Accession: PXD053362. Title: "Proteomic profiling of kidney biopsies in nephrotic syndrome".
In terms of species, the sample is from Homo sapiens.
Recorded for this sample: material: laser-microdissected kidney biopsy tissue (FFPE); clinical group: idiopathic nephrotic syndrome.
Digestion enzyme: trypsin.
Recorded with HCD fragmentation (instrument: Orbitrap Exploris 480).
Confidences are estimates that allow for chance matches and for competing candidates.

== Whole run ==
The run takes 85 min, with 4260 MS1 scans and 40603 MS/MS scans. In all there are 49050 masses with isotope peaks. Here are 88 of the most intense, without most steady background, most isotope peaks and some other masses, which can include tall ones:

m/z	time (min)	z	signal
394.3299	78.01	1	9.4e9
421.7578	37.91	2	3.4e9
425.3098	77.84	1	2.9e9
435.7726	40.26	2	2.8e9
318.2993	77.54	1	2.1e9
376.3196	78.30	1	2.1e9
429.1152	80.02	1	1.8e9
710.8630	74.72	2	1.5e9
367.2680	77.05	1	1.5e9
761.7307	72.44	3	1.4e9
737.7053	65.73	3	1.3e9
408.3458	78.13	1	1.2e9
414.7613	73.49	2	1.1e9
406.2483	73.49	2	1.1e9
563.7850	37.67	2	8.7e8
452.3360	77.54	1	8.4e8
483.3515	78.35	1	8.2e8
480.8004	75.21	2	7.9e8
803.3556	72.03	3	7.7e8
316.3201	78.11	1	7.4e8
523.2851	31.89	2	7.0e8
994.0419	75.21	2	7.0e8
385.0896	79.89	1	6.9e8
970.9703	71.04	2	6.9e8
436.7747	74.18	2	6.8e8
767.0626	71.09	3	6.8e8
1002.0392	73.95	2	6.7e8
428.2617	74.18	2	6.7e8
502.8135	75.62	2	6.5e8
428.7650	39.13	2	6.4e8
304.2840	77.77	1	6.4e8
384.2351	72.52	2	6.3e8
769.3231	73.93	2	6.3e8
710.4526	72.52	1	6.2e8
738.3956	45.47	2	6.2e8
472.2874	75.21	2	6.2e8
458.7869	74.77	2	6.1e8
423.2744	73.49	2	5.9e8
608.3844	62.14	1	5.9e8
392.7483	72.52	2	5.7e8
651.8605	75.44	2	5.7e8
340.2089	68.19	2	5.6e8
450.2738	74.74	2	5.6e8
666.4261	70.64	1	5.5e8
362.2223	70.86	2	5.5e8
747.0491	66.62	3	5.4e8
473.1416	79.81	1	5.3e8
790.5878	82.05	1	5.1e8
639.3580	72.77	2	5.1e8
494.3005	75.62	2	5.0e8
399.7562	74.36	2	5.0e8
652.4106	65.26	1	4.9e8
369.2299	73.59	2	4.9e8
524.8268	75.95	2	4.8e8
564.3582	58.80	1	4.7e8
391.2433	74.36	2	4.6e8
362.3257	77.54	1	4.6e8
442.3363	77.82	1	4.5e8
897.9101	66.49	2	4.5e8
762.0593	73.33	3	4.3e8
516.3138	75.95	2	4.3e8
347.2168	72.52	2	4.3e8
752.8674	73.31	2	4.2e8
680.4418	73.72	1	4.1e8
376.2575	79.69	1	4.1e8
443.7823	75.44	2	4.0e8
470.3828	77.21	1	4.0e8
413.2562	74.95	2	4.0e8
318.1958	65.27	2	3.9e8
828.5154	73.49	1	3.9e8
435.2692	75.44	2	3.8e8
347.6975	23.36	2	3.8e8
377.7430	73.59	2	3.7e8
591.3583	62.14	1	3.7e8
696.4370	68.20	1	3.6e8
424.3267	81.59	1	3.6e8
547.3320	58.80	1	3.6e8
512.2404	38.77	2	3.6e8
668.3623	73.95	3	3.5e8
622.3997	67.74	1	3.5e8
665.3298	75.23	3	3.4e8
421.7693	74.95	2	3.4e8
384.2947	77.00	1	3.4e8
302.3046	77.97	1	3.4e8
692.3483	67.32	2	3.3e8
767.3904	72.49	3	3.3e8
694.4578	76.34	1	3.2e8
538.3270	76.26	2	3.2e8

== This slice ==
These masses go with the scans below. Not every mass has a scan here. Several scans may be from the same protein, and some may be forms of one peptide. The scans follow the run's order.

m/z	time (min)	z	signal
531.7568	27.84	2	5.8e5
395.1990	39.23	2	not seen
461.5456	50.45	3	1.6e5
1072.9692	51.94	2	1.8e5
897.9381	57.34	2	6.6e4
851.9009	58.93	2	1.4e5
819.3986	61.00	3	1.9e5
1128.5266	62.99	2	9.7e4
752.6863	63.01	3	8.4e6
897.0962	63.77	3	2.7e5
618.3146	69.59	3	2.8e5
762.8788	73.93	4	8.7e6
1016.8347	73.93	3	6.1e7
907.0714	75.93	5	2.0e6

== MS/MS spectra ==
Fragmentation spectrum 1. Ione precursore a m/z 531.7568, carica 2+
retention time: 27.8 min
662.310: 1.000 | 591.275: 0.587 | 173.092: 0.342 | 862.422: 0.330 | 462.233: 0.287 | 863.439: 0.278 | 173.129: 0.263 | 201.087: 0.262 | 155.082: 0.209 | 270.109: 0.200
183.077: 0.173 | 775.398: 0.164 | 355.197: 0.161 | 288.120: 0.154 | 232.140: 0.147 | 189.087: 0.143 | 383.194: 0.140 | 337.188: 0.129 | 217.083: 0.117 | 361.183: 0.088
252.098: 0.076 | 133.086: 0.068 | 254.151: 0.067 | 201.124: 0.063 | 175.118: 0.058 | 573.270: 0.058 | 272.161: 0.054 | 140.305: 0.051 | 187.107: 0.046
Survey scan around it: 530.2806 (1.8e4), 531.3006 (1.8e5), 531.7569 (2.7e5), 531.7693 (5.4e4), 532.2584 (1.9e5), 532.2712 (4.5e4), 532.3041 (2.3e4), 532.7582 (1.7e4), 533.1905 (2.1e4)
Best hit: EASLAETEGR, very high, 99%
From: Keratin, type I cytoskeletal 10 (KRT10, P13645) (or a close relative), a common contaminant
Annotated peaks:
- y6, 662.310
- y5, 591.275
- a2, 173.092
- y8, 862.422
- y4, 462.233
- int SL-CO, 173.129
- b2, 201.087
- b3-H2O, 270.109
- b2-H2O, 183.077
- y7, 775.398
- b3, 288.120
- y2, 232.140
- b4-H2O, 383.194
- y3, 361.183
- int ASL-H2O, 254.151
- int SL, 201.124
- y1, 175.118
- y5-H2O, 573.270
- int ASL, 272.161

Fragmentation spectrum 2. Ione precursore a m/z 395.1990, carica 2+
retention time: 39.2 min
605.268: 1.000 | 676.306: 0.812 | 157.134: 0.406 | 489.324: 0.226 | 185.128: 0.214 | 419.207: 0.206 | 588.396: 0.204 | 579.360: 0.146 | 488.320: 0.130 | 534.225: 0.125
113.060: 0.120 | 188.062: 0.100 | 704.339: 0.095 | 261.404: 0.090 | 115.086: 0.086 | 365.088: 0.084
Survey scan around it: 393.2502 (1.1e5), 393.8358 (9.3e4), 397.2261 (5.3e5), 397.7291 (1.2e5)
Best hit: LAADD[Dehydrated]FR, moderate, 80%; or anything else, very low, 20%
From: Keratin, type I cytoskeletal 10 (KRT10, P13645) (or a close relative), a common contaminant, if the peptide is right
Annotated peaks:
- y5, 605.268
- y6, 676.306
- a2, 157.134
- b2, 185.128
- y3, 419.207
- y4, 534.225

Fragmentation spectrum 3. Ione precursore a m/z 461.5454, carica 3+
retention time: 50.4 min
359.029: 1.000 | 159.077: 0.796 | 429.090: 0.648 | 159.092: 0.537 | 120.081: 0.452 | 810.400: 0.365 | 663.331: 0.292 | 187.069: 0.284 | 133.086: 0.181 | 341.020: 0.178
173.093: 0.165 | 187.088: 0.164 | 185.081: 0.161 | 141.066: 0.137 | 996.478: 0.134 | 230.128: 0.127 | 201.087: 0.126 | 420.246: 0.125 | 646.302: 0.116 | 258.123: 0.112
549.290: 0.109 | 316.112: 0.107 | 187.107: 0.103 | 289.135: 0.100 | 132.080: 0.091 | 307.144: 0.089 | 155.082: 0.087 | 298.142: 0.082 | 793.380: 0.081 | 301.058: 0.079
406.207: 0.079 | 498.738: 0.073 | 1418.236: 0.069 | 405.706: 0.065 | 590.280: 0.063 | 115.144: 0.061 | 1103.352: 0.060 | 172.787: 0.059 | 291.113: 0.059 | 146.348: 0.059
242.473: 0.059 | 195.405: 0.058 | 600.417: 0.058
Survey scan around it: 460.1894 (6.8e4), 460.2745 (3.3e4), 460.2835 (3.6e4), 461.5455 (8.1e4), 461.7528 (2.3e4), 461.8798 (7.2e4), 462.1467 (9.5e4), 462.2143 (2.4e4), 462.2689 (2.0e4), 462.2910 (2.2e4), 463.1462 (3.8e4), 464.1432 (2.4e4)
Best hit: DAEAWFNEKSK[Carboxymethyl], low, 50%; or DAEAWFNEK[Carboxymethyl]SK, very low, 20%; or anything else, very low, 30%
From: Keratin, type I cytoskeletal 10 (KRT10, P13645) (or a close relative), a common contaminant, if the peptide is right
Annotated peaks (top candidate):
- a2, 159.077
- imm W, 159.092
- imm F, 120.081
- y6, 810.400
- y5, 663.331
- b2, 187.069
- int AE-CO, 173.093
- y7, 996.478
- int AW-CO, 230.128
- int AE, 201.087
- y3, 420.246
- y5-NH3, 646.302
- int AW, 258.123
- y4, 549.290
- b3, 316.112
- y1-H2O, 187.107
- y6-NH3, 793.380
- y7^2, 498.738
- y6^2, 405.706
- y9-NH3^2, 590.280

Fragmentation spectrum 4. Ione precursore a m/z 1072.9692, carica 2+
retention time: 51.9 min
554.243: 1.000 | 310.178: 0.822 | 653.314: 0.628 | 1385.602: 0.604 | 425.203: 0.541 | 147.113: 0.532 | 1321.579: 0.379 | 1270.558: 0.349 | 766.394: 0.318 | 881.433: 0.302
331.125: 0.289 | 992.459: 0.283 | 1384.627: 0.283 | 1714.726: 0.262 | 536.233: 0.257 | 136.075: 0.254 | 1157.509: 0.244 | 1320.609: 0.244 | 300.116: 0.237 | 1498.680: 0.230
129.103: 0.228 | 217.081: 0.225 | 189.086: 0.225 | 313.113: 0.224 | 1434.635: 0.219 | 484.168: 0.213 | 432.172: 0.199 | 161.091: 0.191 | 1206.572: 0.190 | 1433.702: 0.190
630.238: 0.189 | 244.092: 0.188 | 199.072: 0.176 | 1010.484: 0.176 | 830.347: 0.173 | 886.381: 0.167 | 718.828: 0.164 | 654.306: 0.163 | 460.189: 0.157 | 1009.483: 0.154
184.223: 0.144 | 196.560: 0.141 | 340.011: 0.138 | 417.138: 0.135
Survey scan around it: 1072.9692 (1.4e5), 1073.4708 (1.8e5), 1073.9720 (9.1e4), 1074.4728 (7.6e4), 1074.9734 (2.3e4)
Best hit: TSQ[Deamidated]NSELNNM[Oxidation]QDLVEDYK, low, 50%; or TSQNSELN[Deamidated]NM[Oxidation]QDLVEDYK, very low, 25%; or TSQN[Deamidated]SELNNM[Oxidation]QDLVEDYK, very low, 20%
From: Keratin, type II cytoskeletal 2 epidermal (KRT2, P35908) (or a close relative), a common contaminant
Annotated peaks (top candidate):
- y4, 554.243
- y2, 310.178
- y5, 653.314
- y3, 425.203
- y1, 147.113
- y10, 1270.558
- y6, 766.394
- y7, 881.433
- int SQ[Deamidated]N, 331.125
- y8-NH3, 992.459
- y11, 1384.627
- y4-H2O, 536.233
- imm Y, 136.075
- y11-CH4SO, 1320.609
- b3-H2O, 300.116
- y1-H2O, 129.103
- int SQ[Deamidated], 217.081
- b2, 189.086
- int SQ[Deamidated]N-H2O, 313.113
- b4, 432.172
- a2, 161.091
- b6-H2O, 630.238
- int Q[Deamidated]N, 244.092
- int SQ[Deamidated]-H2O, 199.072
- y8+i, 1010.484
- y8, 1009.483

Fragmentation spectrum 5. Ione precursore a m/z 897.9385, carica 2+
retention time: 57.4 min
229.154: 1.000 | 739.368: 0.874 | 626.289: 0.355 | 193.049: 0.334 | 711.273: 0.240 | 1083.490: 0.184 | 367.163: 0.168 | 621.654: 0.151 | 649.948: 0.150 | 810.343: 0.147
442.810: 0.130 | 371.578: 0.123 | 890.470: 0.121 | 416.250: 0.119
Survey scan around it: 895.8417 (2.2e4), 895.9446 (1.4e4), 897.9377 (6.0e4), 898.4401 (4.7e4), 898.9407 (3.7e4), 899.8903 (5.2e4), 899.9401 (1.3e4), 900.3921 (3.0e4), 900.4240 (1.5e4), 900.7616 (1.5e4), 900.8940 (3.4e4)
Best hit: HSQTTAIPSC[Carbamidomethyl]PEGTVPL, high, 90%
From: Collagen alpha-3(IV) chain (COL4A3, Q01955)
Annotated peaks:
- y2, 229.154
- b7, 739.368
- b6, 626.289
- b10, 1083.490

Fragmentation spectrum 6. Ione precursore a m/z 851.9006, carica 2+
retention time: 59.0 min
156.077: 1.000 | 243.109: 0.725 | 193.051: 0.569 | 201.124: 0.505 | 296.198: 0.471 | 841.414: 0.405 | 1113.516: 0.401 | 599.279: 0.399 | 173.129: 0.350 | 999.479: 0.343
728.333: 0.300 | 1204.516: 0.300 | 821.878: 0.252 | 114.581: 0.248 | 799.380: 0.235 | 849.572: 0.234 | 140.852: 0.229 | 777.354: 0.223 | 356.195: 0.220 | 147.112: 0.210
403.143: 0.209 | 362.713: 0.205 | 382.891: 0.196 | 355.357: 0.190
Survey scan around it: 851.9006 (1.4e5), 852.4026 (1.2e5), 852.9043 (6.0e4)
Best hit: ISIEM[Oxidation]NGTLEDQLSH, very high, 99%
From: Alpha-actinin-4 (ACTN4, O43707)
Annotated peaks:
- y1, 156.077
- y2, 243.109
- b2, 201.124
- b3-H2O, 296.198
- y7, 841.414
- y10, 1113.516
- y5, 599.279
- a2, 173.129
- y9, 999.479
- y6, 728.333
- y3, 356.195

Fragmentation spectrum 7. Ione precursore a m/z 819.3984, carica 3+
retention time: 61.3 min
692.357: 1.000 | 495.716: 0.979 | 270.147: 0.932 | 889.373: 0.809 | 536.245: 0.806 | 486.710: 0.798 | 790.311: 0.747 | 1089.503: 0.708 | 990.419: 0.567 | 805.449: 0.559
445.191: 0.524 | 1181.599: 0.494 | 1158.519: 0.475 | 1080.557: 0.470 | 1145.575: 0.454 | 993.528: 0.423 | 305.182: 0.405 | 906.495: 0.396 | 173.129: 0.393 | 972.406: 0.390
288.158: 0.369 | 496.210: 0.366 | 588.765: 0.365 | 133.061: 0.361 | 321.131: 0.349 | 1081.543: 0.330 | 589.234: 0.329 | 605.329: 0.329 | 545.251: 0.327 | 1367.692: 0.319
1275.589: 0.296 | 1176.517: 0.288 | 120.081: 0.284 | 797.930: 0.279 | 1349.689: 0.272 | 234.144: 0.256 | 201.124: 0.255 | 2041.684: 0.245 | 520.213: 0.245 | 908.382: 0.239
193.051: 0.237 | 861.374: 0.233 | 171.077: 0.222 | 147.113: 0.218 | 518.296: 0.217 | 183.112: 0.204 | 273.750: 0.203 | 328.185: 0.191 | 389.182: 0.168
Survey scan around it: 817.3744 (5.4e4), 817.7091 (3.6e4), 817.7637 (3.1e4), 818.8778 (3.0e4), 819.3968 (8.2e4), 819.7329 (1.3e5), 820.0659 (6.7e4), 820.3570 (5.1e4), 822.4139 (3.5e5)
Best hit: M[Oxidation]SGDLS[Dehydrated]SNVTVSVTSSTISSNVASK, low, 40%; or M[Oxidation]SGDLSS[Dehydrated]NVTVSVTSSTISSNVASK, very low, 35%; or M[Oxidation]SGD[Dehydrated]LSSNVTVSVTSSTISSNVASK, very low, 5%; or anything else, very low, 20%
From: Keratin, type II cytoskeletal 2 epidermal (KRT2, P35908) (or a close relative), a common contaminant
Annotated peaks (top candidate):
- y7, 692.357
- int LS[Dehydrated]S, 270.147
- b9, 889.373
- b8, 790.311
- b11, 1089.503
- b10, 990.419
- y8, 805.449
- y12, 1181.599
- b12-H2O, 1158.519
- y11, 1080.557
- y10, 993.528
- y3, 305.182
- y9, 906.495
- int VT-CO, 173.129
- b10-H2O, 972.406
- y3-NH3, 288.158
- b6, 589.234
- y6, 605.329
- y14, 1367.692
- b13, 1275.589
- b12, 1176.517
- y14-H2O, 1349.689
- y2, 234.144
- int VT, 201.124
- b5, 520.213
- b2-CH4SO, 171.077
- y1, 147.113
- y5, 518.296
- int LS[Dehydrated], 183.112

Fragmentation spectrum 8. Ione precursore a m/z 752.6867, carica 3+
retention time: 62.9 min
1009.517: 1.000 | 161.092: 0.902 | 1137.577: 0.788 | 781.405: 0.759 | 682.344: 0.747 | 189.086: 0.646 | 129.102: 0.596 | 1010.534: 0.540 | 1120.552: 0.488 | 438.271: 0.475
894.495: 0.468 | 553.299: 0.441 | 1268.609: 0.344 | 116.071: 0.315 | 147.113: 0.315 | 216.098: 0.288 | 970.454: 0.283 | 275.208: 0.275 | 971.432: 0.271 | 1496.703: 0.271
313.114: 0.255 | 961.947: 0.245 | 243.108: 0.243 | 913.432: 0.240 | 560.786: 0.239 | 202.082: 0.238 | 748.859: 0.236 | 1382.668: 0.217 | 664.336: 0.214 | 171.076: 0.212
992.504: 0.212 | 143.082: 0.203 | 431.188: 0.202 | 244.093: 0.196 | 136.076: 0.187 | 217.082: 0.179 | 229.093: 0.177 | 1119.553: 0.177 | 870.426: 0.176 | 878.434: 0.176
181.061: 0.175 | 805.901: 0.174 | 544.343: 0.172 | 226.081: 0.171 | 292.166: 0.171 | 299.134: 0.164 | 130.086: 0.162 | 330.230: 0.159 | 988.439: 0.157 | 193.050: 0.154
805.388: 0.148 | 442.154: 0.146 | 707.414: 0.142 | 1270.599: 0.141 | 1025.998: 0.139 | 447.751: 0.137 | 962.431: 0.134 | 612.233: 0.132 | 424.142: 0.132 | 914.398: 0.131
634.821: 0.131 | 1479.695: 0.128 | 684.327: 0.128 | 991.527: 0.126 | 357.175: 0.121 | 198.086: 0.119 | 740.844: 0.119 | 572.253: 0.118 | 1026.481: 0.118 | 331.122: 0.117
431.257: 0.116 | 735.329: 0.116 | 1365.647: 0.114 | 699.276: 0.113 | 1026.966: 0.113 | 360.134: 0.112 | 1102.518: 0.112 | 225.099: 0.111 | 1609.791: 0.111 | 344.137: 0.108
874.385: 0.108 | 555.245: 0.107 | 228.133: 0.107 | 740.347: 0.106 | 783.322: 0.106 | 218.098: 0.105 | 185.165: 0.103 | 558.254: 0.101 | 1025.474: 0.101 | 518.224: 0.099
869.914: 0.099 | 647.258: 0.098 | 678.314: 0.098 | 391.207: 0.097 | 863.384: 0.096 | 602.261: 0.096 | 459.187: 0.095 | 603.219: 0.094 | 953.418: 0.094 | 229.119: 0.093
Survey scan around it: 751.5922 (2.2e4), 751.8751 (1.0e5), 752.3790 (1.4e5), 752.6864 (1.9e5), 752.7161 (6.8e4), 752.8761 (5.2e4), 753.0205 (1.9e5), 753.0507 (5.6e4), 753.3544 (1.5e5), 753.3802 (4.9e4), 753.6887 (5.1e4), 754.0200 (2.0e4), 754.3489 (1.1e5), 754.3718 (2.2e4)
Best hit: TSQNSELNNMQDLVEDYKK, very high, 99%
From: Keratin, type II cytoskeletal 2 epidermal (KRT2, P35908) (or a close relative), a common contaminant
Annotated peaks:
- y8, 1009.517
- a2, 161.092
- y9, 1137.577
- y6, 781.405
- y5, 682.344
- b2, 189.086
- y1-H2O, 129.102
- y9-NH3, 1120.552
- y3, 438.271
- y7, 894.495
- y4, 553.299
- y10, 1268.609
- y1, 147.113
- int SQ, 216.098
- y16^2, 970.454
- y2, 275.208
- y12, 1496.703
- int NSE-H2O, 313.114
- y16-NH3^2, 961.947
- int QN, 243.108
- y15^2, 913.432
- y9-NH3^2, 560.786
- int NS, 202.082
- y12^2, 748.859
- y11, 1382.668
- y5-H2O, 664.336
- b2-H2O, 171.076
- y8-NH3, 992.504
- b4, 431.188
- int QD, 244.093
- imm Y, 136.076
- int SE, 217.082
- int NN, 229.093
- y9-H2O, 1119.553
- int YK, 292.166
- b3-H2O, 299.134
- y1-NH3, 130.086
- b9, 988.439
- y13^2, 805.388
- y7^2, 447.751
- y10^2, 634.821
- y12-NH3, 1479.695
- y8-H2O, 991.527
- int ELN, 357.175
- int SQ-H2O, 198.086
- y12-NH3^2+i, 740.844
- int NSE, 331.122
- y11-NH3, 1365.647
- int NNM, 360.134
- y13, 1609.791
- b8, 874.385
- int LN, 228.133
- y12-NH3^2, 740.347
- y17-H2O^2, 1025.474
- b5, 518.224
- y14^2, 869.914
- b6, 647.258
- y6^2, 391.207
- int DL, 229.119

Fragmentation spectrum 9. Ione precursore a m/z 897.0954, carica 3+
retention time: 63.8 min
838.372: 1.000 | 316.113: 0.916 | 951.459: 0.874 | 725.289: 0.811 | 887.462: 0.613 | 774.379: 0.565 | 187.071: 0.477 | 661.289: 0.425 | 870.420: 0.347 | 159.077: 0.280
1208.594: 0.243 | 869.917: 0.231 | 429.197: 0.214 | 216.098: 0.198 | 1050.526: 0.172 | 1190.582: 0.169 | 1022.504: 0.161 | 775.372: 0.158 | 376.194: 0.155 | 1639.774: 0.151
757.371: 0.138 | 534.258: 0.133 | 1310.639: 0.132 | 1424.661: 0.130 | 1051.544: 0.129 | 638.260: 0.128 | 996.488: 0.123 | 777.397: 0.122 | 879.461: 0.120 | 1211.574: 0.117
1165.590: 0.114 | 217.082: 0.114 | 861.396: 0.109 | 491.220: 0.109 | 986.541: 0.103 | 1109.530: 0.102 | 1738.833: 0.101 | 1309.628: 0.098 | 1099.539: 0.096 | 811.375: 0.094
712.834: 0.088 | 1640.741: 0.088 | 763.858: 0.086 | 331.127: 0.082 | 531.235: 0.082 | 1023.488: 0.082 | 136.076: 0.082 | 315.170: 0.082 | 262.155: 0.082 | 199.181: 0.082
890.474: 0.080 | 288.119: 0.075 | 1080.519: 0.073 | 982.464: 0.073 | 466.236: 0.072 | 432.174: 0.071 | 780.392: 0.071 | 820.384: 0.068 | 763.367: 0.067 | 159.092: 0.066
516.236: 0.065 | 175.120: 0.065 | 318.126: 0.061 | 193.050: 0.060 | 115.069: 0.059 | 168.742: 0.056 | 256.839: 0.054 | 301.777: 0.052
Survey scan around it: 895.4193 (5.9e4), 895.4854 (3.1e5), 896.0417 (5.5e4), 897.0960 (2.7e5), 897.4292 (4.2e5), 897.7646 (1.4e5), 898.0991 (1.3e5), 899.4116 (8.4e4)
Best hit: DAEISQIHQSVTDTNVILSM[Oxidation]DNSR, very high, 99%
From: Keratin, type II cytoskeletal 2 epidermal (KRT2, P35908) (or a close relative), a common contaminant
Annotated peaks:
- y7, 838.372
- b3, 316.113
- y8, 951.459
- y6, 725.289
- y8-CH4SO, 887.462
- y7-CH4SO, 774.379
- b2, 187.071
- y6-CH4SO, 661.289
- b16^2+i, 870.420
- a2, 159.077
- b11, 1208.594
- b16^2, 869.917
- b4, 429.197
- int SQ, 216.098
- y9, 1050.526
- b11-H2O, 1190.582
- b9, 1022.504
- y3, 376.194
- b15, 1639.774
- b7, 757.371
- b12+i, 1310.639
- b13, 1424.661
- y5, 638.260
- int TD, 217.082
- b16-NH3^2, 861.396
- y4, 491.220
- b10, 1109.530
- b16, 1738.833
- b12, 1309.628
- b15-H2O^2, 811.375
- b13^2, 712.834
- int DTN, 331.127
- y18^2, 1023.488
- y2, 262.155
- a3, 288.119
- int TDTN, 432.174
- b15^2, 820.384
- b14^2, 763.367
- b5, 516.236
- y1, 175.120

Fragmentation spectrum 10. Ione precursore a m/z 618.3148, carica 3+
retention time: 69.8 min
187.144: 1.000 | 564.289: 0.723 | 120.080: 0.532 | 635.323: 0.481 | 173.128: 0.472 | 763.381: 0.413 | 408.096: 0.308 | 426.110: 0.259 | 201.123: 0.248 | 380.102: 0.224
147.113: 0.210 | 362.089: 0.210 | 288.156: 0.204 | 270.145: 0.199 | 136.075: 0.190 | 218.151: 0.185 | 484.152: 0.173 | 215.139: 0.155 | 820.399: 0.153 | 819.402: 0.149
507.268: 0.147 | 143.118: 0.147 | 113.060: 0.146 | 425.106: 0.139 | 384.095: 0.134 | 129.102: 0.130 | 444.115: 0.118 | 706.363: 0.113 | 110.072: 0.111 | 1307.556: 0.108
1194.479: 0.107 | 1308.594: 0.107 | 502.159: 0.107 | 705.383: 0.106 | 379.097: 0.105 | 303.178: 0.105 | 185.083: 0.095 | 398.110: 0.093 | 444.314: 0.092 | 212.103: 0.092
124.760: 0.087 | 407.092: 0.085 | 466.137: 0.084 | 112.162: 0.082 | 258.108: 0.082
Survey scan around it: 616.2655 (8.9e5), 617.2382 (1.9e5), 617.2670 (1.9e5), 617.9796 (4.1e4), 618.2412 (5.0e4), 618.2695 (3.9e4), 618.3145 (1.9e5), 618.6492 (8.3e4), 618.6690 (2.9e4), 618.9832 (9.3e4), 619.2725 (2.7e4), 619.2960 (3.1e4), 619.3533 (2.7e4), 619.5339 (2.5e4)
Best hit: SISISVAGGGGGFGAAGGFGGR[Methyl], low, 40%; or anything else, low, 60%
From: Keratin, type II cytoskeletal 2 epidermal (KRT2, P35908) (or a close relative), a common contaminant, if the peptide is right
Annotated peaks:
- y6, 564.289
- imm F, 120.080
- y7, 635.323
- a2, 173.128
- y9, 763.381
- b2, 201.123
- b3, 288.156
- b3-H2O, 270.145
- y5, 507.268
- y8, 706.363
- y3, 303.178

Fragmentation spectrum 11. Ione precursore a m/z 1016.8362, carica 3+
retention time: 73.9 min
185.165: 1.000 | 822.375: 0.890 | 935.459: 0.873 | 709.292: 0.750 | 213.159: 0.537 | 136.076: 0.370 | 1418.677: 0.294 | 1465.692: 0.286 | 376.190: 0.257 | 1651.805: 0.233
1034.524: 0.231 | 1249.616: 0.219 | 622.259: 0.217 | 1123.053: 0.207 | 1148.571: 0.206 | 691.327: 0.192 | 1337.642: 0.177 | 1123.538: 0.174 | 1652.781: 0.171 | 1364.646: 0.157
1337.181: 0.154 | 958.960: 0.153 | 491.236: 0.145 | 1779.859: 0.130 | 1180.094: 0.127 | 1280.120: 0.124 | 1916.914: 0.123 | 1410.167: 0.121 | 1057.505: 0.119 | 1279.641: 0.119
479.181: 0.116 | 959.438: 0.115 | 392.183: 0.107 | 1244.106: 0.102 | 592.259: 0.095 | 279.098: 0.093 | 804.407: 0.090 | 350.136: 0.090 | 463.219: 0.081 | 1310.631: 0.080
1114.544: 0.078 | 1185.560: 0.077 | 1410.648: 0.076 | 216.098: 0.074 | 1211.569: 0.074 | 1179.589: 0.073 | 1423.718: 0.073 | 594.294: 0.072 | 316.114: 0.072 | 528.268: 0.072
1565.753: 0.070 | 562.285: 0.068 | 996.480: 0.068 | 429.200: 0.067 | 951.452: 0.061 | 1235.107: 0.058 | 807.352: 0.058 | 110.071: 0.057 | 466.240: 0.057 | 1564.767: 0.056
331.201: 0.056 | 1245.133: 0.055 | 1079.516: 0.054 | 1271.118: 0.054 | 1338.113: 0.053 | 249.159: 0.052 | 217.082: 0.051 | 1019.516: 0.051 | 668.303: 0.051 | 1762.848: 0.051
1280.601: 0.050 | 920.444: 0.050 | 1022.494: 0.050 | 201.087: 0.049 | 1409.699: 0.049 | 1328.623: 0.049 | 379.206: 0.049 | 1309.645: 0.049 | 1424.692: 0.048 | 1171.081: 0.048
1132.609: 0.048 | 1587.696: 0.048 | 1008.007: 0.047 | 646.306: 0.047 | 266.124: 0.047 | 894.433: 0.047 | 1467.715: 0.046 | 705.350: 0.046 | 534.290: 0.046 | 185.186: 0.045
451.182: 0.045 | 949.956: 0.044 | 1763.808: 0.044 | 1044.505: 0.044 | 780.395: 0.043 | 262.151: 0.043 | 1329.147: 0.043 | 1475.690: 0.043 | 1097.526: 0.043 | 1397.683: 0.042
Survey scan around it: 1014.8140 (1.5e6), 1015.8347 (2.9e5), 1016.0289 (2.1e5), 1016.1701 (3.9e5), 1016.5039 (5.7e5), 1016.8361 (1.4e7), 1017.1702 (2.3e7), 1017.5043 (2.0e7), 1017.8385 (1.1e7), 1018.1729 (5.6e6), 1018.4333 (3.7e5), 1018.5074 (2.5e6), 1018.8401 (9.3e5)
Best hit: VLYDAEISQIHQSVTDTNVILSMDNSR, very high, 99%
From: Keratin, type II cytoskeletal 2 epidermal (KRT2, P35908) (or a close relative), a common contaminant
Annotated peaks:
- a2, 185.165
- y7, 822.375
- y8, 935.459
- y6, 709.292
- b2, 213.159
- imm Y, 136.076
- y25^2, 1418.677
- y13, 1465.692
- y3, 376.190
- y15, 1651.805
- y9, 1034.524
- y11, 1249.616
- y5, 622.259
- y20^2, 1123.053
- y10, 1148.571
- b6, 691.327
- y12, 1364.646
- y17^2, 958.960
- y16, 1779.859
- y21^2+i, 1180.094
- y17, 1916.914
- y25-NH3^2, 1410.167
- b19^2, 1057.505
- b23^2, 1279.641
- int LYD, 392.183
- y22^2, 1244.106
- int YD, 279.098
- b7, 804.407
- int YDA, 350.136
- int LYDA, 463.219
- y20-NH3^2, 1114.544
- int SQ, 216.098
- y21^2, 1179.589
- int DAE, 316.114
- b5, 562.285
- int DAEI, 429.200
- y22-H2O^2, 1235.107
- imm H, 110.071
- int SQIH, 466.240
- y14, 1564.767
- y19^2, 1079.516
- b23-NH3^2, 1271.118
- int TD, 217.082
- b9, 1019.516
- y16-NH3, 1762.848
- int AE, 201.087
- b24-NH3^2, 1328.623
- int QIH, 379.206
- y21-NH3^2, 1171.081
- int HQ, 266.124
- b13-NH3, 1467.715
- a5, 534.290
- y17-H2O^2, 949.956
- y2, 262.151
- b12, 1397.683

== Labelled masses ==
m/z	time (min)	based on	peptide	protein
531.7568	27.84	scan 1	EASLAETEGR	KRT10 (or a close relative), a contaminant
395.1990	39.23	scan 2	LAADD[Dehydrated]FR (uncertain)	KRT10 (or a close relative), a contaminant, if the peptide is right
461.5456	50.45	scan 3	DAEAWFNEKSK[Carboxymethyl] (uncertain)	KRT10 (or a close relative), a contaminant, if the peptide is right
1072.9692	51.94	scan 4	TSQ[Deamidated]NSELNNM[Oxidation]QDLVEDYK (site uncertain)	KRT2 (or a close relative), a contaminant
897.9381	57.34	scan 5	HSQTTAIPSC[Carbamidomethyl]PEGTVPL	COL4A3
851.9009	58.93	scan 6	ISIEM[Oxidation]NGTLEDQLSH	ACTN4
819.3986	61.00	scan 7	M[Oxidation]SGDLS[Dehydrated]SNVTVSVTSSTISSNVASK (site uncertain)	KRT2 (or a close relative), a contaminant
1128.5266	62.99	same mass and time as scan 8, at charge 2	TSQNSELNNMQDLVEDYKK	KRT2 (or a close relative), a contaminant
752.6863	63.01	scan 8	TSQNSELNNMQDLVEDYKK	KRT2 (or a close relative), a contaminant
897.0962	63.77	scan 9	DAEISQIHQSVTDTNVILSM[Oxidation]DNSR	KRT2 (or a close relative), a contaminant
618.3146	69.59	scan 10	SISISVAGGGGGFGAAGGFGGR[Methyl] (only a guess)	KRT2 (or a close relative), a contaminant, if the peptide is right
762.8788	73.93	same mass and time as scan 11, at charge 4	VLYDAEISQIHQSVTDTNVILSMDNSR	KRT2 (or a close relative), a contaminant
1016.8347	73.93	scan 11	VLYDAEISQIHQSVTDTNVILSMDNSR	KRT2 (or a close relative), a contaminant
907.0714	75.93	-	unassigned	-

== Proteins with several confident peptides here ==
- Scans 4, 7, 8, 9 and 11: 5 peptides of Keratin, type II cytoskeletal 2 epidermal (KRT2, P35908), a common contaminant. These scans cover residues 248-266, 315-341 and 491-515 of its 639 residues. Scan 10 may belong here too.